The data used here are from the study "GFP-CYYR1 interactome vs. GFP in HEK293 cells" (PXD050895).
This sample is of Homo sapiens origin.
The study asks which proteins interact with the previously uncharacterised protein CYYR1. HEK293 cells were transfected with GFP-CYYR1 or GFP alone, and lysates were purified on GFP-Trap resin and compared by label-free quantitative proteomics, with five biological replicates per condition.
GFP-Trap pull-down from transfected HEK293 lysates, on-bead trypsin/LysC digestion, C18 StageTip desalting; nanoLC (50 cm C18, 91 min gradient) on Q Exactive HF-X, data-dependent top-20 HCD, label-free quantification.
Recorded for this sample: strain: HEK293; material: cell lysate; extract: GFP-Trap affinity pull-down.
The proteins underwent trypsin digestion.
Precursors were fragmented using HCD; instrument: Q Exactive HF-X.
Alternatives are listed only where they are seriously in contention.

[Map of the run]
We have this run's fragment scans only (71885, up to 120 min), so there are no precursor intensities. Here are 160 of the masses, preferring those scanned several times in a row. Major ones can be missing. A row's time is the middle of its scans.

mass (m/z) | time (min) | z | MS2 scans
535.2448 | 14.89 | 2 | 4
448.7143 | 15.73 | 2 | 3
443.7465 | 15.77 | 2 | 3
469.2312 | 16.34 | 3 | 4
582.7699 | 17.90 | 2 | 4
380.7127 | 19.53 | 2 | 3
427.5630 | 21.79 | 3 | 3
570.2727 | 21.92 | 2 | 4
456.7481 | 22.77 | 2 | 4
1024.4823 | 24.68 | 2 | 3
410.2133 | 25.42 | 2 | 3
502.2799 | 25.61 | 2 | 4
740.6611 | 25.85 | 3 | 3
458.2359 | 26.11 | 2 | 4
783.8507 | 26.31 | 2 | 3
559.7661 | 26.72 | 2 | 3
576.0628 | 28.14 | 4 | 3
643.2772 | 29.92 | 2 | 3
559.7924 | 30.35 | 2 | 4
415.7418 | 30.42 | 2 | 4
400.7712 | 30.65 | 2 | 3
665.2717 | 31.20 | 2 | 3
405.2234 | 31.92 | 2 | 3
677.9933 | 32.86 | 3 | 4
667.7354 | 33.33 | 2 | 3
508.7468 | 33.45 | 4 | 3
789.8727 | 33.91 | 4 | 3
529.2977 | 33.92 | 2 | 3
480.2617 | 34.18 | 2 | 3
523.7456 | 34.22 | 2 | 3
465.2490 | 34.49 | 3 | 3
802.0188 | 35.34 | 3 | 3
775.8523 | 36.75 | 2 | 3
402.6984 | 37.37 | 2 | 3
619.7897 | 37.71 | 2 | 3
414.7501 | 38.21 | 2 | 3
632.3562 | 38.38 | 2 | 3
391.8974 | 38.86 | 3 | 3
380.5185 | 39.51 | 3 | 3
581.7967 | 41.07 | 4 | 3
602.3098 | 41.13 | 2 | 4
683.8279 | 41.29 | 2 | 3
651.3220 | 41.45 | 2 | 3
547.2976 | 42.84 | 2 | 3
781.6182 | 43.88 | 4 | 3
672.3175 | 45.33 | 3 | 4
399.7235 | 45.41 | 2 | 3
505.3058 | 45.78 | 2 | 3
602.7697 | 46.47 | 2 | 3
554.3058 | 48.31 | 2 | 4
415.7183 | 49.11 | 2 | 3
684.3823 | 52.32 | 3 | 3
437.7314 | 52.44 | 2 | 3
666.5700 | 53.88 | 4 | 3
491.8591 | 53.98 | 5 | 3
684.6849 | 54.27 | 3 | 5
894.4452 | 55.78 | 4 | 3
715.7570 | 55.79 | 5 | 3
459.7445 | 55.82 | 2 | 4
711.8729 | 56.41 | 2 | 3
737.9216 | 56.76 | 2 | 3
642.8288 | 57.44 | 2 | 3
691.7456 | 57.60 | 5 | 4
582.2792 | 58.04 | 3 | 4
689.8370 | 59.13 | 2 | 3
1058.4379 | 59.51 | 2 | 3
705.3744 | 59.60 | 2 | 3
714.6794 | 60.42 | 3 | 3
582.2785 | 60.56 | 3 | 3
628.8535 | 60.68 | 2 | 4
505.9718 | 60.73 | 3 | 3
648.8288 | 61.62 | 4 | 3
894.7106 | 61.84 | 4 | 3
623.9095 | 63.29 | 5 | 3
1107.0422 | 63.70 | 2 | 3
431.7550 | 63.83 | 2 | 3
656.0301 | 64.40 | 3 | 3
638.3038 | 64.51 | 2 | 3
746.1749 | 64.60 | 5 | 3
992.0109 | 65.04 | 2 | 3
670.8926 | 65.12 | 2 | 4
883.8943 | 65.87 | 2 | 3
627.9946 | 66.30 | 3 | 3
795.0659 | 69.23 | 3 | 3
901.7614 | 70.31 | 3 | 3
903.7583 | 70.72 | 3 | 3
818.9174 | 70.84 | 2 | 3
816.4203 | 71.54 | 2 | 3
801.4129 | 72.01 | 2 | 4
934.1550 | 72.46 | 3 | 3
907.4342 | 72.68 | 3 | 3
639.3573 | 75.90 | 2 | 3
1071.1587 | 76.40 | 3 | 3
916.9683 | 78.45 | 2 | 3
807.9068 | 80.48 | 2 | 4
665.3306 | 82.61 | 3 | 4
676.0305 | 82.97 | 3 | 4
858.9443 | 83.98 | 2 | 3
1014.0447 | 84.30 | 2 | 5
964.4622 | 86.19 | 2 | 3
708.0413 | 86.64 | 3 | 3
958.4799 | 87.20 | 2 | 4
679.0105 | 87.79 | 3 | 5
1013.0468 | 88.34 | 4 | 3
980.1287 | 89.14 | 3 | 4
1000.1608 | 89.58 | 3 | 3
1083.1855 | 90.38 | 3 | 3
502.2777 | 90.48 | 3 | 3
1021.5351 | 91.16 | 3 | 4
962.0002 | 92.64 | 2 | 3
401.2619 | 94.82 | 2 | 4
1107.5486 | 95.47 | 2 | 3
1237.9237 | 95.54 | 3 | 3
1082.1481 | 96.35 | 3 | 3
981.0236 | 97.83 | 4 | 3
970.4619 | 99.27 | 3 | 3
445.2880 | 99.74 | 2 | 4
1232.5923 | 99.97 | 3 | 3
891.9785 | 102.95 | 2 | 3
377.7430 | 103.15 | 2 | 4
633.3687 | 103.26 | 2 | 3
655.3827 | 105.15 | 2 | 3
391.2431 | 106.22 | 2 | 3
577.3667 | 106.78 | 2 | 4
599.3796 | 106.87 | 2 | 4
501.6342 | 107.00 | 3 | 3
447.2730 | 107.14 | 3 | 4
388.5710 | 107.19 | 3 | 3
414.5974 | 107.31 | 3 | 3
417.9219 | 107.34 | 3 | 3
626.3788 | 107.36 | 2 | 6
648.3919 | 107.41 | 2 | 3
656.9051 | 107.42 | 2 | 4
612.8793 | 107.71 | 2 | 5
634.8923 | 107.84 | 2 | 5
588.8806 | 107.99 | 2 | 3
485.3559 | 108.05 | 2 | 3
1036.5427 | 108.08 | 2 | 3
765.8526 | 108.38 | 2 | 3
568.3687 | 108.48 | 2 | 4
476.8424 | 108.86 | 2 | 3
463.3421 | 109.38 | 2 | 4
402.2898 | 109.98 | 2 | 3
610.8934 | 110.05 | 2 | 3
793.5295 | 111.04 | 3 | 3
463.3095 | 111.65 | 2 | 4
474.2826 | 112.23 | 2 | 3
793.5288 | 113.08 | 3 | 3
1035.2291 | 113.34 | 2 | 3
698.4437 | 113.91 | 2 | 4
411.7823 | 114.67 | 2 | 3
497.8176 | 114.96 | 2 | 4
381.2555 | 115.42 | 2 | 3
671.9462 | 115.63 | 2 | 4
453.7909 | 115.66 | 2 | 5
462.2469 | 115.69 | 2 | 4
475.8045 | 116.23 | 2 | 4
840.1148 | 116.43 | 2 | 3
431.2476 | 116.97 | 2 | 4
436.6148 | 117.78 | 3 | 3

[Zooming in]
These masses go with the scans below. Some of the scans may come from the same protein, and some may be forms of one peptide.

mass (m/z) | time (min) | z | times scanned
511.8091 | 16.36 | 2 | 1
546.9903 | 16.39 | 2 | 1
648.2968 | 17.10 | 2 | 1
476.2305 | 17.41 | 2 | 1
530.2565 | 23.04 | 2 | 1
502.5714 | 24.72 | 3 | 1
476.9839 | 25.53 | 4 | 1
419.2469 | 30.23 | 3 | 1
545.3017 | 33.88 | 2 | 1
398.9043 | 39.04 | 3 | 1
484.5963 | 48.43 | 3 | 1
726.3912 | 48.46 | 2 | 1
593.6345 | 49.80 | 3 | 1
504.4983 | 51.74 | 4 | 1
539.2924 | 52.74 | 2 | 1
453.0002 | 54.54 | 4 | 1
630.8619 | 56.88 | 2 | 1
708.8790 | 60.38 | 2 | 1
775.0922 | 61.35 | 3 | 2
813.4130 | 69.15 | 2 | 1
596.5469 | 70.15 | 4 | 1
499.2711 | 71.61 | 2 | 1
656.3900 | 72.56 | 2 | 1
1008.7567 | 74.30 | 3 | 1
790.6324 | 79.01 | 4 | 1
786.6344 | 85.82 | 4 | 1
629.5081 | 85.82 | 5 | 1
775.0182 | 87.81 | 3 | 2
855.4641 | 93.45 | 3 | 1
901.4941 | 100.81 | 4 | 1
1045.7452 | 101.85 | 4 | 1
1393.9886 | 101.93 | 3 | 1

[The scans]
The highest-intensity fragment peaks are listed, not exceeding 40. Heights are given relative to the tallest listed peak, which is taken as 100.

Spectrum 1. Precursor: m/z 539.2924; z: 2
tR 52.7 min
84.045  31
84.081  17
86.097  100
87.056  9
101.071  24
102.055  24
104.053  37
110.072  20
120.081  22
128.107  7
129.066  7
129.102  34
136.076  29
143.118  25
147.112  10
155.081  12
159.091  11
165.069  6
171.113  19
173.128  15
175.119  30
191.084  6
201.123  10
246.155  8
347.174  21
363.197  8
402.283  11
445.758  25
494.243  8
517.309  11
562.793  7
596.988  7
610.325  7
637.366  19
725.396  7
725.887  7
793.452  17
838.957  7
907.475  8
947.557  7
Proposed peptide: VANSVLFPCK
Conf.: 0.90
From: E3 ubiquitin-protein ligase SIAH1 (SIAH1, Q8IUQ4)
Fragment matches:
| m/z | ion |
|---|---|
| 147.11 | y1 +K |
| 347.17 | y3 +PC |
| 494.24 | y4 +F |
| 907.48 | y8 |
| 171.11 | b2 +VA |
| 129.10 | y1-H2O |
| 143.12 | a2 |
| 84.08 | K-NH3 immonium |
| 86.10 | L/I immonium |
| 87.06 | N immonium |
| 120.08 | F immonium |

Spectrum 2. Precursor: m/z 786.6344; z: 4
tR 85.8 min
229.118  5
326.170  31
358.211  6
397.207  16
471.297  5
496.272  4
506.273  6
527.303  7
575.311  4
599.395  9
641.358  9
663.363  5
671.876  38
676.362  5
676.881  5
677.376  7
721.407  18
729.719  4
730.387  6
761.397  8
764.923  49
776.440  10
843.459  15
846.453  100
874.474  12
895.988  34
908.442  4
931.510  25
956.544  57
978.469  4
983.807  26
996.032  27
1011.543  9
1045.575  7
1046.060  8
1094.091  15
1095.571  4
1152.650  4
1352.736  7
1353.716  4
Proposed peptide: GHPEFSTNRQQDAQEFFLHLINMVER
Conf.: 0.60
From: Ubiquitin carboxyl-terminal hydrolase 5 (USP5, P45974), if the peptide is right
Fragment matches:
| m/z | ion |
|---|---|
| 761.40 | y6 |
| 874.47 | y7 +L |
| 1011.54 | y8 +H |
| 506.27 | y8²⁺ |
| 908.44 | y22³⁺ |
| 983.81 | y24³⁺ +PE |
Probably mixed in: DLEKPFLLPVEAVYSVPGRGTVVTGTLER, 4+, precursor 786.43. Ions: b2 229.12, y5 575.31, y6 676.36, b7 843.46, b8 956.54, b12 1352.74

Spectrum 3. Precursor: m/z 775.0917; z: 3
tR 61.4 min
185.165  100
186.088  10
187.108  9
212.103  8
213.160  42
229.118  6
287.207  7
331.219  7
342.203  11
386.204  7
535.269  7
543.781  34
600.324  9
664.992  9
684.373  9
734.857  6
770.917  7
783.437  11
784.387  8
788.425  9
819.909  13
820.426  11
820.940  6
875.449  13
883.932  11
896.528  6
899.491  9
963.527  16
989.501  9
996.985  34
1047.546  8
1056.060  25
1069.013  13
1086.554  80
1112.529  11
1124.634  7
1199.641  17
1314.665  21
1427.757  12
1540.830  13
Proposed peptide: LVGQGASAVLLDLPNSGGEAQAKK
Conf.: 0.99
From: 3-hydroxyacyl-CoA dehydrogenase type-2 (HSD17B10, Q99714)
Fragment matches:
| m/z | ion |
|---|---|
| 788.43 | y8 |
| 989.50 | y10 +NS |
| 1086.55 | y11 +P |
| 543.78 | y11²⁺ |
| 1199.64 | y12 +L |
| 600.32 | y12²⁺ |
| 1314.67 | y13 +D |
| 1427.76 | y14 +L |
| 1540.83 | y15 +L |
| 770.92 | y15²⁺ |
| 899.49 | y18²⁺ +SAV |
| 963.53 | y20²⁺ +GA |
| 1056.06 | y22²⁺ +GQ |
| 213.16 | b2 +LV |
| 684.37 | b8 |
| 783.44 | b9 +V |
| 896.53 | b10 +L |
| 1124.63 | b12 +LD |
| 386.20 | y8-NH3²⁺ |
| 535.27 | y11-NH3²⁺ |
| 1047.55 | y22-NH3²⁺ |
| 185.17 | a2 |
| 186.09 | internal GQ |
| 212.10 | internal PN |
| 229.12 | internal LD |
| 342.20 | internal LLD |

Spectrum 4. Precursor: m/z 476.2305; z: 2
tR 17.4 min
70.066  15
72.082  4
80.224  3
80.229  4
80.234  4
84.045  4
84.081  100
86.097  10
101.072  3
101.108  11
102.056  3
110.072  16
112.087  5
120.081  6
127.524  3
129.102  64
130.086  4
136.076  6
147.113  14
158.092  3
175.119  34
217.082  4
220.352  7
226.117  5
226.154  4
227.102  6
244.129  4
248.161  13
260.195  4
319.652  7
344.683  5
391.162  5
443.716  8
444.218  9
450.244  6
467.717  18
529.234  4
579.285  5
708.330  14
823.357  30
Proposed peptide: KDEEFQR
Conf.: 0.99
From: Putative divalent cation/proton antiporter TMEM165 (TMEM165, Q9HC07)
Fragment matches:
| m/z | ion |
|---|---|
| 175.12 | y1 +R |
| 450.24 | y3 +FQ |
| 579.29 | y4 +E |
| 708.33 | y5 +E |
| 823.36 | y6 +D |
| 244.13 | b2 +KD |
| 158.09 | y1-NH3 |
| 226.12 | b2-H2O |
| 227.10 | b2-NH3 |
| 101.11 | a1 |
| 467.72 | p-NH3²⁺ |
| 84.05 | E-H2O immonium |
| 84.08 | K-NH3 immonium |
| 101.07 | Q immonium |
| 102.06 | E immonium |
| 112.09 | R-NH3 immonium |
| 120.08 | F immonium |

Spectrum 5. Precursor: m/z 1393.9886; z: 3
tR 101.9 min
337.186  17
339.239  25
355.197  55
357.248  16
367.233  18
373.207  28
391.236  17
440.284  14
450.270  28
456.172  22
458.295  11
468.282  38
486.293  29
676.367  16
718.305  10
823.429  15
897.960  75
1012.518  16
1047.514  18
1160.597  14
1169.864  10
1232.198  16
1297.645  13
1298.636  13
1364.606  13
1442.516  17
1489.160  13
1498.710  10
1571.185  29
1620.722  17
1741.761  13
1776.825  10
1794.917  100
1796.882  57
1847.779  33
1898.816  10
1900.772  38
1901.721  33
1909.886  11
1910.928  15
Proposed peptide: LGTITPDGADVYSYDEDDMVLDPSLAEHLSHFGIDMLK
Conf.: 0.60
From: Ubiquitin carboxyl-terminal hydrolase 5 (USP5, P45974), if the peptide is right
Fragment matches:
| m/z | ion |
|---|---|
| 391.24 | y3 +MLK |
| 676.37 | y6 +GID |
| 823.43 | y7 +F |
| 1047.51 | y9 +SH |
| 1160.60 | y10 +L |
| 1297.65 | y11 +H |
| 1794.92 | y16 |
| 897.96 | y16²⁺ |
| 1489.16 | y26²⁺ |
| 1741.76 | y31²⁺ |
| 486.29 | b5 |
| 367.23 | b4-H2O |
| 468.28 | b5-H2O |
| 458.30 | a5 |
| 373.21 | internal GTIT |
| 456.17 | internal PDGAD |

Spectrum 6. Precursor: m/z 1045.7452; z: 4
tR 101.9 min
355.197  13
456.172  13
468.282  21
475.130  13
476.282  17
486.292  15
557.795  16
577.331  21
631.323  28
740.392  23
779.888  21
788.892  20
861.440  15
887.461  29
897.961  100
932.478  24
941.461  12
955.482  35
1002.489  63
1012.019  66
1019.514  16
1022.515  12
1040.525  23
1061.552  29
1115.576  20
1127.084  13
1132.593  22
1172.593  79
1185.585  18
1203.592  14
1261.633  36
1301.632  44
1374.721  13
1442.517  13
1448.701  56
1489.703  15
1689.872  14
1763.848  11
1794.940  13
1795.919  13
Proposed peptide: LGTITPDGADVYSYDEDDMVLDPSLAEHLSHFGIDMLK
Conf.: 0.60
From: Ubiquitin carboxyl-terminal hydrolase 5 (USP5, P45974), if the peptide is right
Fragment matches:
| m/z | ion |
|---|---|
| 1794.94 | y16 |
| 897.96 | y16²⁺ |
| 955.48 | y17²⁺ +D |
| 1012.02 | y18²⁺ +L |
| 1061.55 | y19²⁺ +V |
| 1127.08 | y20²⁺ +M |
| 486.29 | b5 |
| 941.46 | b10 |
| 1040.53 | b11 +V |
| 1203.59 | b12 +Y |
| 468.28 | b5-H2O |
| 1022.52 | b11-H2O |
| 1185.59 | b12-H2O |
| 456.17 | internal PDGAD |
| 475.13 | internal DEDD |
Probably mixed in: RTLSSSTQASLEIDSLFEGIDFYTSITR, 3+, precursor 1046.53. Ions: y4 476.28, y5 577.33, y6 740.39, b8 861.44, y7 887.46, b9 932.48, y8 1002.49, b10 1019.51, y9 1115.58, b11 1132.59, y10 1172.59, b12 1261.63, y11 1301.63, b13 1374.72, y12 1448.70, b16 1689.87, y15 1763.85

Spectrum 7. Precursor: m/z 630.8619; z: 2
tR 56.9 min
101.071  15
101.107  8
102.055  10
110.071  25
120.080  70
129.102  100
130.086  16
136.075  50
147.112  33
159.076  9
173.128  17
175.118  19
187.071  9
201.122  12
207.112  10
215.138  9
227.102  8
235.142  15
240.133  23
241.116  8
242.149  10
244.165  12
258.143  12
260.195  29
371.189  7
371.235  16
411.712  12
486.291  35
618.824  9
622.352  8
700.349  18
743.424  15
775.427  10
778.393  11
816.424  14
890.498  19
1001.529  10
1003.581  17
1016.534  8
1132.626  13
Proposed peptide: KEIFSGLPELK
Conf.: 0.99
From: tRNA (cytosine(72)-C(5))-methyltransferase NSUN6 (NSUN6, Q8TEA1)
Fragment matches:
| m/z | ion |
|---|---|
| 147.11 | y1 +K |
| 260.20 | y2 +L |
| 486.29 | y4 +PE |
| 743.42 | y7 +SGL |
| 890.50 | y8 +F |
| 1003.58 | y9 +I |
| 1132.63 | y10 +E |
| 258.14 | b2 +KE |
| 775.43 | b7 |
| 1001.53 | b9 +PE |
| 129.10 | y1-H2O |
| 130.09 | y1-NH3 |
| 240.13 | b2-H2O |
| 241.12 | b2-NH3 |
| 101.11 | a1 |
| 622.35 | p-NH3²⁺ |
| 227.10 | internal PE |
| 102.06 | E immonium |
| 120.08 | F immonium |

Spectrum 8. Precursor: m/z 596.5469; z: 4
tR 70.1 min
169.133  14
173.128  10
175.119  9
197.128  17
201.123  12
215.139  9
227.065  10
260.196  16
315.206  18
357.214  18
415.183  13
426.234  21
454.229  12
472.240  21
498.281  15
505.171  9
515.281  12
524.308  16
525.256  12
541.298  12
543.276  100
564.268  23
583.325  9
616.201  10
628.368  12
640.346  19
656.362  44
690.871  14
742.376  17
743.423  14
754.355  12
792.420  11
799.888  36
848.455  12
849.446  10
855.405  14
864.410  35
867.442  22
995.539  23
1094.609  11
Proposed peptide: KLDDAIEDCTNAVKLDDTYIK
Conf.: 0.99
From: DnaJ homolog subfamily C member 7 (DNAJC7, Q99615)
Fragment matches:
| m/z | ion |
|---|---|
| 260.20 | y2 +IK |
| 524.31 | y4 +TY |
| 754.36 | y6 +DD |
| 867.44 | y7 +L |
| 995.54 | y8 +K |
| 1094.61 | y9 +V |
| 583.33 | y10²⁺ +A |
| 640.35 | y11²⁺ +N |
| 690.87 | y12²⁺ +T |
| 742.38 | y13²⁺ +C |
| 799.89 | y14²⁺ +D |
| 864.41 | y15²⁺ +E |
| 357.21 | b3 +KLD |
| 472.24 | b4 +D |
| 543.28 | b5 +A |
| 656.36 | b6 +I |
| 855.41 | y15-H2O²⁺ |
| 454.23 | b4-H2O |
| 515.28 | a5 |
| 628.37 | a6 |
| 415.18 | internal LDDA |

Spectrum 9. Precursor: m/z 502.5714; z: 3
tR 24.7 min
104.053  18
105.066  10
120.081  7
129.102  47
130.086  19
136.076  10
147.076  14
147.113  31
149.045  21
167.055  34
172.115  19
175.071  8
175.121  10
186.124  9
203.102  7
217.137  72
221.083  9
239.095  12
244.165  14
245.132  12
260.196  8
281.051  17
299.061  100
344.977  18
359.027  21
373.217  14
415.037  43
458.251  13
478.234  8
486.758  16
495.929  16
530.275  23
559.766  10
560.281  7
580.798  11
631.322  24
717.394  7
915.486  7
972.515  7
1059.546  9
Proposed peptide: SSNVYGPHQYPEK
Conf.: 0.90
From: dTDP-D-glucose 4,6-dehydratase (TGDS, O95455)
Fragment matches:
| m/z | ion |
|---|---|
| 147.11 | y1 +K |
| 478.23 | y8²⁺ |
| 559.77 | y9²⁺ +Y |
| 175.07 | b2 +SS |
| 129.10 | y1-H2O |
| 130.09 | y1-NH3 |
| 147.08 | a2 |
| 136.08 | Y immonium |
Probably mixed in: MITTSGPTSEKPTR, 3+, precursor 502.59. Ions: b2 245.13, y3 373.22, y8 915.49, y9 972.52, y10 1059.55

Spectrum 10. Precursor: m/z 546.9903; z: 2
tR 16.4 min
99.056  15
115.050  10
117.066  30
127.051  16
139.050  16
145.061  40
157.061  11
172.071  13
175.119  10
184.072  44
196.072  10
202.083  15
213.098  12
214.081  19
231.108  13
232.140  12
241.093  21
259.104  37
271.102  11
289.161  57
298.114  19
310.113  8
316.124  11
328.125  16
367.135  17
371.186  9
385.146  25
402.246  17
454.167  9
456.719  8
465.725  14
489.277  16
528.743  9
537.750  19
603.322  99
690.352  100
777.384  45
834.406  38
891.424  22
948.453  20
Proposed peptide: unknown

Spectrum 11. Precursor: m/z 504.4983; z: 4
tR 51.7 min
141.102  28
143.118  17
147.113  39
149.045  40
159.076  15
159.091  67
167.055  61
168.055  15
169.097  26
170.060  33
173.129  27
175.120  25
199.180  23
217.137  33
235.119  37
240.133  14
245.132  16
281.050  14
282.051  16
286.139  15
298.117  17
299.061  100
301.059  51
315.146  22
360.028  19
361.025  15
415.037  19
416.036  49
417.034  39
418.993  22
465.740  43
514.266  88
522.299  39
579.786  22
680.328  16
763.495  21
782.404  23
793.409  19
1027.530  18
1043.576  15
Proposed peptide: WQGSLDAVMPHLMHQHK
Conf.: 0.90
From: E3 ubiquitin-protein ligase SIAH1 (SIAH1, Q8IUQ4)
Fragment matches:
| m/z | ion |
|---|---|
| 147.11 | y1 +K |
| 680.33 | y5 |
| 793.41 | y6 +L |
| 465.74 | y7²⁺ +H |
| 1027.53 | y8 +P |
| 514.27 | y8²⁺ |
| 579.79 | y9²⁺ +M |
| 315.15 | b2 +WQ |
| 298.12 | b2-NH3 |
| 286.14 | internal DAV |
| 159.09 | W immonium |

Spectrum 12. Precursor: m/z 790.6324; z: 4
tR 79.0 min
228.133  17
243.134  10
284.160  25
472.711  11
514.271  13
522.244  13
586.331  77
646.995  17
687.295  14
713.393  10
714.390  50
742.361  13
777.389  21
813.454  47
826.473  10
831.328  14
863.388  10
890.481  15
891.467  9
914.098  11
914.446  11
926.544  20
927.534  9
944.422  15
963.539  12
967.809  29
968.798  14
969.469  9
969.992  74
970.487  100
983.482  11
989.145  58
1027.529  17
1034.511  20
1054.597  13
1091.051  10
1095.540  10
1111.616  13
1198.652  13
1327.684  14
Proposed peptide: GHPEFSTNRQQDAQEFFLHLINM(+15.99)VER
Conf.: 0.60
From: Ubiquitin carboxyl-terminal hydrolase 5 (USP5, P45974), if the peptide is right
Fragment matches:
| m/z | ion |
|---|---|
| 777.39 | y6 |
| 890.48 | y7 +L |
| 1027.53 | y8 +H |
| 514.27 | y8²⁺ |
| 989.15 | y24³⁺ |
| 863.39 | b15²⁺ |
| 713.39 | y6-CH4SO |
| 826.47 | y7-CH4SO |
| 963.54 | y8-CH4SO |

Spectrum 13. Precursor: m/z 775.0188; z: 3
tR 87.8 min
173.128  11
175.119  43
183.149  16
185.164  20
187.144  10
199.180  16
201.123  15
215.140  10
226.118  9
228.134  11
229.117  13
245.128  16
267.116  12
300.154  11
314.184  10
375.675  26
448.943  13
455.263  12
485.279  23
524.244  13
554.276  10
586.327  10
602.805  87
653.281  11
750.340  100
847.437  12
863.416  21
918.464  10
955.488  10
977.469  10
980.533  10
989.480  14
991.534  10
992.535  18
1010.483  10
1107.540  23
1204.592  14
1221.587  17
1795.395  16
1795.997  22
Proposed peptide: LDMVEDTEGEPPFLPESFDR
Conf.: 0.90
From: tRNA (cytosine(72)-C(5))-methyltransferase NSUN6 (NSUN6, Q8TEA1)
Fragment matches:
| m/z | ion |
|---|---|
| 175.12 | y1 +R |
| 524.24 | y4 +SFD |
| 653.28 | y5 +E |
| 750.34 | y6 +P |
| 375.68 | y6²⁺ |
| 863.42 | y7 +L |
| 1010.48 | y8 +F |
| 1107.54 | y9 +P |
| 554.28 | y9²⁺ |
| 1204.59 | y10 +P |
| 602.81 | y10²⁺ |
| 229.12 | b2 +LD |
| 201.12 | a2 |
| 245.13 | internal PF |
| 455.26 | internal PPFL |

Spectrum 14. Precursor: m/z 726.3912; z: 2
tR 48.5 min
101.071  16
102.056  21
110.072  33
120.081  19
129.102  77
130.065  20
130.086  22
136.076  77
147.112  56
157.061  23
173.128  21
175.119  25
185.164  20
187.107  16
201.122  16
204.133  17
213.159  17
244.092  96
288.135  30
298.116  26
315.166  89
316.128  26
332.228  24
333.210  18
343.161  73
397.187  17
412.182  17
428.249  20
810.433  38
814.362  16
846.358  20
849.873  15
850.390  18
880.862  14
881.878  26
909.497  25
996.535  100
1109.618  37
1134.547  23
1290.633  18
Proposed peptide: AGDVISVYSDIKGK
Conf.: 0.99
From: tRNA (cytosine(72)-C(5))-methyltransferase NSUN6 (NSUN6, Q8TEA1)
Fragment matches:
| m/z | ion |
|---|---|
| 147.11 | y1 +K |
| 204.13 | y2 +G |
| 332.23 | y3 +K |
| 810.43 | y7 |
| 909.50 | y8 +V |
| 996.54 | y9 +S |
| 1109.62 | y10 +I |
| 244.09 | b3 +AGD |
| 343.16 | b4 +V |
| 129.10 | y1-H2O |
| 130.09 | y1-NH3 |
| 187.11 | y2-NH3 |
| 101.07 | a2 |
| 315.17 | a4 |
| 173.13 | internal IS-CO |
| 185.16 | internal VI-CO |
| 201.12 | internal IS |
| 213.16 | internal VI |
| 136.08 | Y immonium |

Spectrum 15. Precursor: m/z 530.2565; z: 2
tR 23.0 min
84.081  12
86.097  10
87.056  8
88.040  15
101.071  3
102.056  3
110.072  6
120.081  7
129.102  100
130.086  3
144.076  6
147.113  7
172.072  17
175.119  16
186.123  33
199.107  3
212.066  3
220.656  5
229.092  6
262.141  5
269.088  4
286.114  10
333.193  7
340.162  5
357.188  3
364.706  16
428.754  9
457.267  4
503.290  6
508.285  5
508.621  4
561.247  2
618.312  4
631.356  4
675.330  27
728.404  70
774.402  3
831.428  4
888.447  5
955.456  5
Proposed peptide: NGGGVGGGELDK
Conf.: 0.99
From: Zinc finger protein 703 (ZNF703, Q9H7S9)
Fragment matches:
| m/z | ion |
|---|---|
| 147.11 | y1 +K |
| 262.14 | y2 +D |
| 618.31 | y6 |
| 675.33 | y7 +G |
| 774.40 | y8 +V |
| 831.43 | y9 +G |
| 888.45 | y10 +G |
| 172.07 | b2 +NG |
| 229.09 | b3 +G |
| 286.11 | b4 +G |
| 129.10 | y1-H2O |
| 130.09 | y1-NH3 |
| 212.07 | b3-NH3 |
| 269.09 | b4-NH3 |
| 87.06 | a1 |
| 144.08 | a2 |
| 84.08 | K-NH3 immonium |
| 86.10 | L/I immonium |
| 88.04 | D immonium |
| 102.06 | E immonium |

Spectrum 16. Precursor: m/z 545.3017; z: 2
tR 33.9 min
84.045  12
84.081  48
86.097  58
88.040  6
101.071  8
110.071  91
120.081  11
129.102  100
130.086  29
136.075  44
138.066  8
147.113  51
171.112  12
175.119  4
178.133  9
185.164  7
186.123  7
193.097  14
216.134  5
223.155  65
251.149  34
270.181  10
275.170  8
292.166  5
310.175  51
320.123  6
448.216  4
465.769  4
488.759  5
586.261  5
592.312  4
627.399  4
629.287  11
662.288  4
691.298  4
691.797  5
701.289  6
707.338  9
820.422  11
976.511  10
Proposed peptide: IGVLDEGKMK
Conf.: 0.99
From: Small ribosomal subunit protein uS4 (RPS9, P46781)
Fragment matches:
| m/z | ion |
|---|---|
| 147.11 | y1 +K |
| 592.31 | y5 |
| 707.34 | y6 +D |
| 820.42 | y7 +L |
| 976.51 | y9 +GV |
| 488.76 | y9²⁺ |
| 171.11 | b2 +IG |
| 270.18 | b3 +V |
| 129.10 | y1-H2O |
| 130.09 | y1-NH3 |
| 84.05 | E-H2O immonium |
| 84.08 | K-NH3 immonium |
| 86.10 | L/I immonium |
| 88.04 | D immonium |

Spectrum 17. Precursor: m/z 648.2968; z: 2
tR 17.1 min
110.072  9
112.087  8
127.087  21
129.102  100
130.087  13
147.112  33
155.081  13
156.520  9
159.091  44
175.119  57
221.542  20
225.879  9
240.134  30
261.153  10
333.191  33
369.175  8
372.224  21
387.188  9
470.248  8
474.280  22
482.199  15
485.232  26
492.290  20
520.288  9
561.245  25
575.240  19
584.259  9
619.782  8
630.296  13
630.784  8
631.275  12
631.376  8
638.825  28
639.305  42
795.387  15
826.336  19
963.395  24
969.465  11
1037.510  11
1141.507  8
Proposed peptide: GPGDGGNRDHWK
Conf.: 0.99
From: Eukaryotic translation initiation factor 4B (EIF4B, P23588)
Fragment matches:
| m/z | ion |
|---|---|
| 147.11 | y1 +K |
| 333.19 | y2 +W |
| 470.25 | y3 +H |
| 969.47 | y8 |
| 485.23 | y8²⁺ |
| 1141.51 | y10 +GD |
| 619.78 | y11²⁺ +P |
| 155.08 | b2 +GP |
| 826.34 | b9 |
| 963.40 | b10 +H |
| 482.20 | b10²⁺ |
| 575.24 | b11²⁺ +W |
| 129.10 | y1-H2O |
| 130.09 | y1-NH3 |
| 127.09 | a2 |
| 110.07 | H immonium |
| 112.09 | R-NH3 immonium |
| 159.09 | W immonium |

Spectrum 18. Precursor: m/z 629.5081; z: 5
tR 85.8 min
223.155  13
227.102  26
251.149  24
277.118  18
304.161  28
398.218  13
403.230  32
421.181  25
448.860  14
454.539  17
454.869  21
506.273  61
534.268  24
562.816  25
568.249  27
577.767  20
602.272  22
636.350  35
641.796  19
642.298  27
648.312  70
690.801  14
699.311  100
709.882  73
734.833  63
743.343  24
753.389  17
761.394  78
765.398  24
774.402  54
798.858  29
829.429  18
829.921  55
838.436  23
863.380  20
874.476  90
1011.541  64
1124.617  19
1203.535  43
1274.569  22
Proposed peptide: GHPEFSTNRQQDAQEFFLHLINMVER
Conf.: 0.99
From: Ubiquitin carboxyl-terminal hydrolase 5 (USP5, P45974)
Fragment matches:
| m/z | ion |
|---|---|
| 304.16 | y2 +ER |
| 403.23 | y3 +V |
| 534.27 | y4 +M |
| 648.31 | y5 +N |
| 761.39 | y6 +I |
| 874.48 | y7 +L |
| 1011.54 | y8 +H |
| 506.27 | y8²⁺ |
| 1124.62 | y9 +L |
| 562.82 | y9²⁺ |
| 636.35 | y10²⁺ +F |
| 709.88 | y11²⁺ +F |
| 774.40 | y12²⁺ +E |
| 838.44 | y13²⁺ +Q |
| 421.18 | b4 |
| 568.25 | b5 +F |
| 577.77 | b10²⁺ |
| 641.80 | b11²⁺ +Q |
| 699.31 | b12²⁺ +D |
| 734.83 | b13²⁺ +A |
| 798.86 | b14²⁺ +Q |
| 863.38 | b15²⁺ +E |
| 765.40 | y12-H2O²⁺ |
| 829.43 | y13-H2O²⁺ |
| 829.92 | y13-NH3²⁺ |
| 690.80 | b12-NH3²⁺ |
| 223.16 | internal LH-CO |
| 227.10 | internal PE |
| 251.15 | internal LH |
| 277.12 | internal EF |
| 398.22 | internal FLH |
| 642.30 | b11²⁺ M+1 |

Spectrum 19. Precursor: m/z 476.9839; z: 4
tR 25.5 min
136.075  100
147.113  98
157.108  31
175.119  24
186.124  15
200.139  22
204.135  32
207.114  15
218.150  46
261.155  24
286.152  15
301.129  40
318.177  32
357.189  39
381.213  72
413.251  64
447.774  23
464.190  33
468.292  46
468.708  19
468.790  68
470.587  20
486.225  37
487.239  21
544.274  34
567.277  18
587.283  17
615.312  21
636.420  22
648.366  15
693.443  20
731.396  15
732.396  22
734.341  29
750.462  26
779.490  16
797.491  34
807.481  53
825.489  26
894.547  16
Proposed peptide: REAETFKEQGNAYYAK
Conf.: 0.99
From: DnaJ homolog subfamily C member 7 (DNAJC7, Q99615)
Fragment matches:
| m/z | ion |
|---|---|
| 147.11 | y1 +K |
| 218.15 | y2 +A |
| 381.21 | y3 +Y |
| 544.27 | y4 +Y |
| 615.31 | y5 +A |
| 286.15 | b2 +RE |
| 357.19 | b3 +A |
| 486.23 | b4 +E |
| 587.28 | b5 +T |
| 734.34 | b6 +F |
| 200.14 | y2-H2O |
| 487.24 | b8-H2O²⁺ |
| 136.08 | Y immonium |
Probably mixed in: RPIVGLGGGK, 2+, precursor 477.30. Ions: y2 204.14, y3 261.16, y4 318.18, b6 636.42, b7 693.44, b8 750.46, y9 797.49, b9 807.48

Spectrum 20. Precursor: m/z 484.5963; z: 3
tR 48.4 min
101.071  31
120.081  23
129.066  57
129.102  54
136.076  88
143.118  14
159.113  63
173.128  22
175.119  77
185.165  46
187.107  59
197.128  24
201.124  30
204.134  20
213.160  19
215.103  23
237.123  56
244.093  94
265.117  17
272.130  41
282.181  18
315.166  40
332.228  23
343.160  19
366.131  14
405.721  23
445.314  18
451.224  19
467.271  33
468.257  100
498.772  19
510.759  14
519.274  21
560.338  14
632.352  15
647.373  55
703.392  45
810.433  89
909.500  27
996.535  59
The same neutral mass as scan 14, at another charge and at about the same time. Recurring here: scan 14's b3, b4, y2, y3, y7, y8 and y9.
Proposed peptide: AGDVISVYSDIKGK
Conf.: 0.99
From: tRNA (cytosine(72)-C(5))-methyltransferase NSUN6 (NSUN6, Q8TEA1)
Fragment matches:
| m/z | ion |
|---|---|
| 204.13 | y2 +GK |
| 332.23 | y3 +K |
| 445.31 | y4 +I |
| 560.34 | y5 +D |
| 647.37 | y6 +S |
| 810.43 | y7 +Y |
| 405.72 | y7²⁺ |
| 909.50 | y8 +V |
| 996.54 | y9 +S |
| 498.77 | y9²⁺ |
| 129.07 | b2 +AG |
| 244.09 | b3 +D |
| 343.16 | b4 +V |
| 129.10 | y1-H2O |
| 187.11 | y2-NH3 |
| 101.07 | a2 |
| 315.17 | a4 |
| 173.13 | internal IS-CO |
| 185.17 | internal VI-CO |
| 201.12 | internal IS |
| 213.16 | internal VI |
| 215.10 | internal DV |
| 366.13 | internal YSD |
| 136.08 | Y immonium |

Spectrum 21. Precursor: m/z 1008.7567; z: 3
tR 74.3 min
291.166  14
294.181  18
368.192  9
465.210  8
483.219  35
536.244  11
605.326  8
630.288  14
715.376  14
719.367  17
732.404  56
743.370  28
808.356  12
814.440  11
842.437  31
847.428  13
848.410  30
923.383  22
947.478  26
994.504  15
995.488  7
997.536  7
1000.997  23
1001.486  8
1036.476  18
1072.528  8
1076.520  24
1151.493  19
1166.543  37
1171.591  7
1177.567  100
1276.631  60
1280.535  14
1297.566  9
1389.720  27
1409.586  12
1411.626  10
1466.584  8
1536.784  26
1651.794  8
Proposed peptide: TRYDSGQDLDEEGM(+15.99)NMGDFDPNNIFK
Conf.: 0.98
From: DnaJ homolog subfamily C member 7 (DNAJC7, Q99615)
Fragment matches:
| m/z | ion |
|---|---|
| 294.18 | y2 +FK |
| 732.40 | y6 |
| 847.43 | y7 +D |
| 994.50 | y8 +F |
| 1166.54 | y10 +GD |
| 1411.63 | y12 +NM |
| 536.24 | b4 |
| 808.36 | b7 +SGQ |
| 923.38 | b8 +D |
| 1151.49 | b10 +LD |
| 1280.54 | b11 +E |
| 1409.59 | b12 +E |
| 715.38 | y6-NH3 |

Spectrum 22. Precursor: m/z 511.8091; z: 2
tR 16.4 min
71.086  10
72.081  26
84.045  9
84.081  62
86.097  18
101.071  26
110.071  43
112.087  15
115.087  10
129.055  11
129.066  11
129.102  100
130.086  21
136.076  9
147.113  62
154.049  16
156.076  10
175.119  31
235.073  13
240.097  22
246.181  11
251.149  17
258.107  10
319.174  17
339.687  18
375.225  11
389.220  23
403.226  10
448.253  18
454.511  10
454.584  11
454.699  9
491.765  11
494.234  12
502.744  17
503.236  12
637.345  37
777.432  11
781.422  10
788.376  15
Proposed peptide: KLNHANVVK
Conf.: 0.95
From: Inhibitor of nuclear factor kappa-B kinase subunit alpha (CHUK, O15111) (or a close relative)
Fragment matches:
| m/z | ion |
|---|---|
| 147.11 | y1 +K |
| 246.18 | y2 +V |
| 781.42 | y7 |
| 339.69 | b6²⁺ |
| 777.43 | b7 +V |
| 389.22 | b7²⁺ |
| 129.10 | y1-H2O |
| 130.09 | y1-NH3 |
| 72.08 | V immonium |
| 84.08 | K-NH3 immonium |
| 86.10 | L/I immonium |
| 110.07 | H immonium |

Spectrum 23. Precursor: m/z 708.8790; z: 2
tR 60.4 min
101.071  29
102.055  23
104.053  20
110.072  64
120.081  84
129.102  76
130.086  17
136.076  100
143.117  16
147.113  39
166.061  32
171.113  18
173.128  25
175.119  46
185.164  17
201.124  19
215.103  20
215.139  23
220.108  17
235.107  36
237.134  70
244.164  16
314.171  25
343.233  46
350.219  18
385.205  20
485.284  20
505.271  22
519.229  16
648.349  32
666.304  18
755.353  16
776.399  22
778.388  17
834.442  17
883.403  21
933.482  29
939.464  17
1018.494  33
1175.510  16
Proposed peptide: VDVAVNCAGIAVASK
Conf.: 0.90
From: 3-hydroxyacyl-CoA dehydrogenase type-2 (HSD17B10, Q99714)
Fragment matches:
| m/z | ion |
|---|---|
| 147.11 | y1 +K |
| 933.48 | y10 |
| 215.10 | b2 +VD |
| 314.17 | b3 +V |
| 385.21 | b4 +A |
| 129.10 | y1-H2O |
| 130.09 | y1-NH3 |

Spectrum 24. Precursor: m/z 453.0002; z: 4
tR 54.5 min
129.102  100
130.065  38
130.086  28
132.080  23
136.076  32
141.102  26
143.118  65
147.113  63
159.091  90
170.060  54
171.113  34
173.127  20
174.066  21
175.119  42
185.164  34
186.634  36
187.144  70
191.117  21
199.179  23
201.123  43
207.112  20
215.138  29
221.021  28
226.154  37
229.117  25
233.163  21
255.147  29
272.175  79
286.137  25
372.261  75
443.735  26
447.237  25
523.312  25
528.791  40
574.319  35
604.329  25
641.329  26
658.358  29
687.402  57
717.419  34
Proposed peptide: FKEVGEAFTILSDPKK
Conf.: 0.90
From: DnaJ homolog subfamily C member 7 (DNAJC7, Q99615)
Fragment matches:
| m/z | ion |
|---|---|
| 147.11 | y1 +K |
| 372.26 | y3 +PK |
| 186.63 | y3²⁺ |
| 574.32 | y5 +SD |
| 687.40 | y6 +L |
| 129.10 | y1-H2O |
| 130.09 | y1-NH3 |

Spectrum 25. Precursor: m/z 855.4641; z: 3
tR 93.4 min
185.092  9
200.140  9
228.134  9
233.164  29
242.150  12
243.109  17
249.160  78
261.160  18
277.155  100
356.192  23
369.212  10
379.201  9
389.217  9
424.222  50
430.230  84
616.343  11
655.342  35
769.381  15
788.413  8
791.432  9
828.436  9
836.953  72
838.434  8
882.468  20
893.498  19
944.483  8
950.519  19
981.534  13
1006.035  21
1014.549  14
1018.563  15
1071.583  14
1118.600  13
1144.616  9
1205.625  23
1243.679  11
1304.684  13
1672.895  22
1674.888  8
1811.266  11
Proposed peptide: YLFLQNLPSALVSHVLNPQPGEK
Conf.: 0.99
From: tRNA (cytosine(72)-C(5))-methyltransferase NSUN6 (NSUN6, Q8TEA1)
Fragment matches:
| m/z | ion |
|---|---|
| 430.23 | y4 |
| 655.34 | y6 +PQ |
| 769.38 | y7 +N |
| 882.47 | y8 +L |
| 981.53 | y9 +V |
| 1118.60 | y10 +H |
| 1205.63 | y11 +S |
| 1304.68 | y12 +V |
| 1672.90 | y16 |
| 836.95 | y16²⁺ |
| 893.50 | y17²⁺ +L |
| 950.52 | y18²⁺ +N |
| 1014.55 | y19²⁺ +Q |
| 1144.62 | y21²⁺ +FL |
| 277.16 | b2 +YL |
| 424.22 | b3 +F |
| 828.44 | y16-NH3²⁺ |
| 1006.04 | y19-NH3²⁺ |
| 1243.68 | b11-NH3 |
| 249.16 | a2 |
| 185.09 | internal PS |
| 200.14 | internal NL-CO |
| 228.13 | internal NL |
| 233.16 | internal LF-CO |
| 242.15 | internal LQ |
| 243.11 | internal QN |
| 261.16 | internal LF |
| 356.19 | internal LQN |
| 369.21 | internal LPSA |
| 389.22 | internal FLQ |

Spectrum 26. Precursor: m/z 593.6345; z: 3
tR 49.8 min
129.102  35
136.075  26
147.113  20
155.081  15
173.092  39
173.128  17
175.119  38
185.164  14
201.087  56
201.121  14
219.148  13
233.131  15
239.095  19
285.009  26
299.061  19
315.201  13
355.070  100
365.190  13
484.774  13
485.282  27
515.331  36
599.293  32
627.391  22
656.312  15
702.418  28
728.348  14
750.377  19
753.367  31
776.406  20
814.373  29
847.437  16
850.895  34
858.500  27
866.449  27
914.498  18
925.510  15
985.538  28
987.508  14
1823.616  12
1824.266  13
Proposed peptide: GAHVYAPGIVSASQFM(+15.99)K
Conf.: 0.90
From: tRNA (cytosine(72)-C(5))-methyltransferase NSUN6 (NSUN6, Q8TEA1)
Fragment matches:
| m/z | ion |
|---|---|
| 147.11 | y1 +K |
| 656.31 | y5 |
| 814.37 | y7 +SA |
| 365.19 | b4 |
| 599.29 | b6 +YA |
| 753.37 | b8 +PG |
| 866.45 | b9 +I |
| 129.10 | y1-H2O |
| 750.38 | y7-CH4SO |
| 136.08 | Y immonium |

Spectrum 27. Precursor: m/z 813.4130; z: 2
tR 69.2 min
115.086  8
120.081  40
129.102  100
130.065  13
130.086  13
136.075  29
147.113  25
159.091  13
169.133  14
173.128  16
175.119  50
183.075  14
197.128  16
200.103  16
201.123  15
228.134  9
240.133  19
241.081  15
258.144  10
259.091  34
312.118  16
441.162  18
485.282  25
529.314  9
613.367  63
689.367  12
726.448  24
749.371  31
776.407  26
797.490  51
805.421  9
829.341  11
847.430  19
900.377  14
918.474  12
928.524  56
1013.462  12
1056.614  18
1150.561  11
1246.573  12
Proposed peptide: (-17.03)-QAEEEKMALPELVR
Conf.: 0.99
From: Ubiquitin carboxyl-terminal hydrolase 5 (USP5, P45974)
Fragment matches:
| m/z | ion |
|---|---|
| 175.12 | y1 +R |
| 613.37 | y5 |
| 726.45 | y6 +L |
| 797.49 | y7 +A |
| 928.52 | y8 +M |
| 1056.61 | y9 +K |
| 183.08 | b2 +(-17.03)-QA |
| 312.12 | b3 +E |
| 441.16 | b4 +E |
| 829.34 | b7 +EKM |
| 900.38 | b8 +A |
| 1013.46 | b9 +L |
| 240.13 | internal EK-H2O |
| 241.08 | internal EE-H2O |
| 258.14 | internal EK |
| 259.09 | internal EE |

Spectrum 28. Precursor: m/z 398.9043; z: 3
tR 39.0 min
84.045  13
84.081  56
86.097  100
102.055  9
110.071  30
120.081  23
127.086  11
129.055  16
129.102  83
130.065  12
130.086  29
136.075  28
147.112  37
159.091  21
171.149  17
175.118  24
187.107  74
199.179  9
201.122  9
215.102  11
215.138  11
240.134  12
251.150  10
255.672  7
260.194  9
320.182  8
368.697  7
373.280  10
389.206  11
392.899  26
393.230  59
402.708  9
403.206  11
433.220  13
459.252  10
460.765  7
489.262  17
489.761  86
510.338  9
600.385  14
Proposed peptide: QKEIWHLLK
Conf.: 0.98
From: Inhibitor of nuclear factor kappa-B kinase subunit alpha (CHUK, O15111)
Fragment matches:
| m/z | ion |
|---|---|
| 147.11 | y1 +K |
| 260.19 | y2 +L |
| 373.28 | y3 +L |
| 510.34 | y4 +H |
| 255.67 | y4²⁺ |
| 129.10 | y1-H2O |
| 130.09 | y1-NH3 |
| 460.77 | y7-H2O²⁺ |
| 240.13 | b2-NH3 |
| 120.08 | b2-H2O²⁺ |
| 402.71 | b6-H2O²⁺ |
| 403.21 | b6-NH3²⁺ |
| 459.25 | b7-H2O²⁺ |
| 392.90 | p-H2O³⁺ |
| 393.23 | p-NH3³⁺ |
| 251.15 | internal HL |
| 84.05 | E-H2O immonium |
| 84.08 | K-NH3 immonium |
| 86.10 | L/I immonium |
| 102.06 | E immonium |
| 110.07 | H immonium |
| 159.09 | W immonium |

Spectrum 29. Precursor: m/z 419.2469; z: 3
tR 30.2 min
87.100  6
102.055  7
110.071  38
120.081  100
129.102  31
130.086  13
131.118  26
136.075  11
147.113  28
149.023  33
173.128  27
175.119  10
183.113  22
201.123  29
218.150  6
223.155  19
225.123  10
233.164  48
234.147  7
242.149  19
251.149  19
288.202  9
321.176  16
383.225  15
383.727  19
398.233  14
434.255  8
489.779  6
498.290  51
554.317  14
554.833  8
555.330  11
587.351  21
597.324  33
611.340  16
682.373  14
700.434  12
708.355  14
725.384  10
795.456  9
Proposed peptide: FISLLQHNRK
Conf.: 0.99
From: dTDP-D-glucose 4,6-dehydratase (TGDS, O95455)
Fragment matches:
| m/z | ion |
|---|---|
| 147.11 | y1 +K |
| 554.32 | y4 +HNR |
| 682.37 | y5 +Q |
| 795.46 | y6 +L |
| 398.23 | y6²⁺ |
| 498.29 | y8²⁺ +SL |
| 554.83 | y9²⁺ +I |
| 129.10 | y1-H2O |
| 130.09 | y1-NH3 |
| 489.78 | y8-NH3²⁺ |
| 233.16 | a2 |
| 173.13 | internal IS-CO |
| 183.11 | internal IS-H2O |
| 201.12 | internal IS |
| 242.15 | internal LQ |
| 110.07 | H immonium |
| 120.08 | F immonium |
| 555.33 | y9²⁺ M+1 |

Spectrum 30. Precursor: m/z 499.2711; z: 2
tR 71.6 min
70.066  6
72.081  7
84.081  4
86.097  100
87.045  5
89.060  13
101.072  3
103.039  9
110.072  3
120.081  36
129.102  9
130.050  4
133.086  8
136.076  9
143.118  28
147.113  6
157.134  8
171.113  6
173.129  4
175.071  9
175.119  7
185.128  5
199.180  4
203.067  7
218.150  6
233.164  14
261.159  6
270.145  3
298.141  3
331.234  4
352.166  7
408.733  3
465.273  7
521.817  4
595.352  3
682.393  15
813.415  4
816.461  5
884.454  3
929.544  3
Proposed peptide: DSIGFFIAK
Conf.: 0.99
From: tRNA (cytosine(72)-C(5))-methyltransferase NSUN6 (NSUN6, Q8TEA1)
Fragment matches:
| m/z | ion |
|---|---|
| 147.11 | y1 +K |
| 218.15 | y2 +A |
| 331.23 | y3 +I |
| 682.39 | y6 +GFF |
| 203.07 | b2 +DS |
| 129.10 | y1-H2O |
| 298.14 | b3-H2O |
| 175.07 | a2 |
| 143.12 | internal IG-CO |
| 157.13 | internal IA-CO |
| 171.11 | internal IG |
| 185.13 | internal IA |
| 233.16 | internal FI-CO |
| 261.16 | internal FI |
| 352.17 | internal GFF |
| 84.08 | K-NH3 immonium |
| 86.10 | L/I immonium |
| 120.08 | F immonium |

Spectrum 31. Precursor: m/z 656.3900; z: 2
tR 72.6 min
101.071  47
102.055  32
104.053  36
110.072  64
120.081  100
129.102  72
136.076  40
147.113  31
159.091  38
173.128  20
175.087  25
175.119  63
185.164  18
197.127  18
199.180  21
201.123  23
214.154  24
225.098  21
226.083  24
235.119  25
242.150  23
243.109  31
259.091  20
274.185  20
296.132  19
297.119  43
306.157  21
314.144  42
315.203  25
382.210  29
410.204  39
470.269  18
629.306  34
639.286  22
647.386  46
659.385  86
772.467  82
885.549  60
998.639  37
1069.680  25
Proposed peptide: QNALLLGLNSIR
Conf.: 0.99
From: tRNA (cytosine(72)-C(5))-methyltransferase NSUN6 (NSUN6, Q8TEA1)
Fragment matches:
| m/z | ion |
|---|---|
| 175.12 | y1 +R |
| 659.39 | y6 |
| 772.47 | y7 +L |
| 885.55 | y8 +L |
| 998.64 | y9 +L |
| 1069.68 | y10 +A |
| 243.11 | b2 +QN |
| 314.14 | b3 +A |
| 225.10 | b2-H2O |
| 226.08 | b2-NH3 |
| 296.13 | b3-H2O |
| 297.12 | b3-NH3 |
| 410.20 | b4-NH3 |
| 101.07 | a1 |
| 647.39 | p-H2O²⁺ |
| 173.13 | internal SI-CO |
| 201.12 | internal SI |

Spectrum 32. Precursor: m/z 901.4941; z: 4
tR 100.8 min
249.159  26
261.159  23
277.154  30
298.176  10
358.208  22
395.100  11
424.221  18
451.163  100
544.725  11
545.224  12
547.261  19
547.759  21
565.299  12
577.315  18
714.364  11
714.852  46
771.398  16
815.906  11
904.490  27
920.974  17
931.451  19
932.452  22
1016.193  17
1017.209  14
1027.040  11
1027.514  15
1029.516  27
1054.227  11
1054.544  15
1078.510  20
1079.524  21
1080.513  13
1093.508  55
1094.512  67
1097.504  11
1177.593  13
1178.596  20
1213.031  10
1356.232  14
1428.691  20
Against scan 25, the neutral mass is about 1038.58 Da heavier. The peaks in common include scan 25's b2 and b3. Shifted by that mass, divided by the ion's charge: that scan's y16²⁺ to 1356.23 (y27²⁺ here).
Proposed peptide: YLFLQNLPSALVSHVLNPQPGEKILDLCAAPGGK
Conf.: 0.60
From: tRNA (cytosine(72)-C(5))-methyltransferase NSUN6 (NSUN6, Q8TEA1), if the peptide is right
Fragment matches:
| m/z | ion |
|---|---|
| 261.16 | y3 +GGK |
| 358.21 | y4 +P |
| 565.30 | y17³⁺ |
| 1356.23 | y27²⁺ |
| 904.49 | y27³⁺ |
| 277.15 | b2 +YL |
| 424.22 | b3 +F |
| 249.16 | a2 |

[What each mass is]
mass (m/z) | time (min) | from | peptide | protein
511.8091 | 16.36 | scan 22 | KLNHANVVK | CHUK (or a close relative)
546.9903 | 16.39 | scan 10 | unknown | -
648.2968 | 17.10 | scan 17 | GPGDGGNRDHWK | EIF4B
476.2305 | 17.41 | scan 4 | KDEEFQR | TMEM165
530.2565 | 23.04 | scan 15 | NGGGVGGGELDK | ZNF703
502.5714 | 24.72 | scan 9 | SSNVYGPHQYPEK | TGDS
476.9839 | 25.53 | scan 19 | REAETFKEQGNAYYAK | DNAJC7
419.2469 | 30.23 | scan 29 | FISLLQHNRK | TGDS
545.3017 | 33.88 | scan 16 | IGVLDEGKMK | RPS9
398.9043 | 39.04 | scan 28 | QKEIWHLLK | CHUK
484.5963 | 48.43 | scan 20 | AGDVISVYSDIKGK | NSUN6
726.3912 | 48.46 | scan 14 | AGDVISVYSDIKGK | NSUN6
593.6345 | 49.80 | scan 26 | GAHVYAPGIVSASQFM(+15.99)K | NSUN6
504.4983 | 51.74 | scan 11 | WQGSLDAVMPHLMHQHK | SIAH1
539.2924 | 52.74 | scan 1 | VANSVLFPCK | SIAH1
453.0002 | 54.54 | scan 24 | FKEVGEAFTILSDPKK | DNAJC7
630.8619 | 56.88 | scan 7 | KEIFSGLPELK | NSUN6
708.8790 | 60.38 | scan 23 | VDVAVNCAGIAVASK | HSD17B10
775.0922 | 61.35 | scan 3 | LVGQGASAVLLDLPNSGGEAQAKK | HSD17B10
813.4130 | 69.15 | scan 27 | (-17.03)-QAEEEKMALPELVR | USP5
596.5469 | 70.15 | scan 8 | KLDDAIEDCTNAVKLDDTYIK | DNAJC7
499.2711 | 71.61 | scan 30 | DSIGFFIAK | NSUN6
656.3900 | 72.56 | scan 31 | QNALLLGLNSIR | NSUN6
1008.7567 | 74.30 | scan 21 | TRYDSGQDLDEEGM(+15.99)NMGDFDPNNIFK | DNAJC7
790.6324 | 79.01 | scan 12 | GHPEFSTNRQQDAQEFFLHLINM(+15.99)VER (uncertain) | USP5, if the peptide is right
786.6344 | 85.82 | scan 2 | GHPEFSTNRQQDAQEFFLHLINMVER (uncertain) | USP5, if the peptide is right
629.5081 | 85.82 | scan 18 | GHPEFSTNRQQDAQEFFLHLINMVER | USP5
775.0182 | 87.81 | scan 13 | LDMVEDTEGEPPFLPESFDR | NSUN6
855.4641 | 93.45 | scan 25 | YLFLQNLPSALVSHVLNPQPGEK | NSUN6
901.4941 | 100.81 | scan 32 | YLFLQNLPSALVSHVLNPQPGEKILDLCAAPGGK (uncertain) | NSUN6, if the peptide is right
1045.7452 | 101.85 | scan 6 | LGTITPDGADVYSYDEDDMVLDPSLAEHLSHFGIDMLK (uncertain) | USP5, if the peptide is right
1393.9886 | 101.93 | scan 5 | LGTITPDGADVYSYDEDDMVLDPSLAEHLSHFGIDMLK (uncertain) | USP5, if the peptide is right

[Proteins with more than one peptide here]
- Scans 1 and 11: 2 peptides of E3 ubiquitin-protein ligase SIAH1 (SIAH1, Q8IUQ4). These scans cover residues 90-99 and 137-153 of its 282 residues.
- Scans 3 and 23: 2 peptides of 3-hydroxyacyl-CoA dehydrogenase type-2 (HSD17B10, Q99714). These scans cover residues 30-53 and 85-99 of its 261 residues.
- Scans 7, 13, 14, 20, 25, 26, 30 and 31: 7 peptides of tRNA (cytosine(72)-C(5))-methyltransferase NSUN6 (NSUN6, Q8TEA1). These scans cover residues 127-157, 182-192, 215-237, 277-288, 300-319 and 454-462 of its 469 residues. Scan 32 may belong here too.
- Scans 8, 19, 21 and 24: 4 peptides of DnaJ homolog subfamily C member 7 (DNAJC7, Q99615). These scans cover residues 26-41, 309-329, 428-443 and 445-470 of its 494 residues.
- Scans 9 and 29: 2 peptides of dTDP-D-glucose 4,6-dehydratase (TGDS, O95455). These scans cover residues 193-205 and 210-219 of its 350 residues.
- Scans 18 and 27: 2 peptides of Ubiquitin carboxyl-terminal hydrolase 5 (USP5, P45974). These scans cover residues 424-449 and 511-524 of its 858 residues. Scans 2, 5, 6 and 12 may belong here too.
- Scans 22 and 28: 2 peptides of Inhibitor of nuclear factor kappa-B kinase subunit alpha (CHUK, O15111). These scans cover residues 67-75 and 647-655 of its 745 residues. 1 of the peptides could also come from a close relative.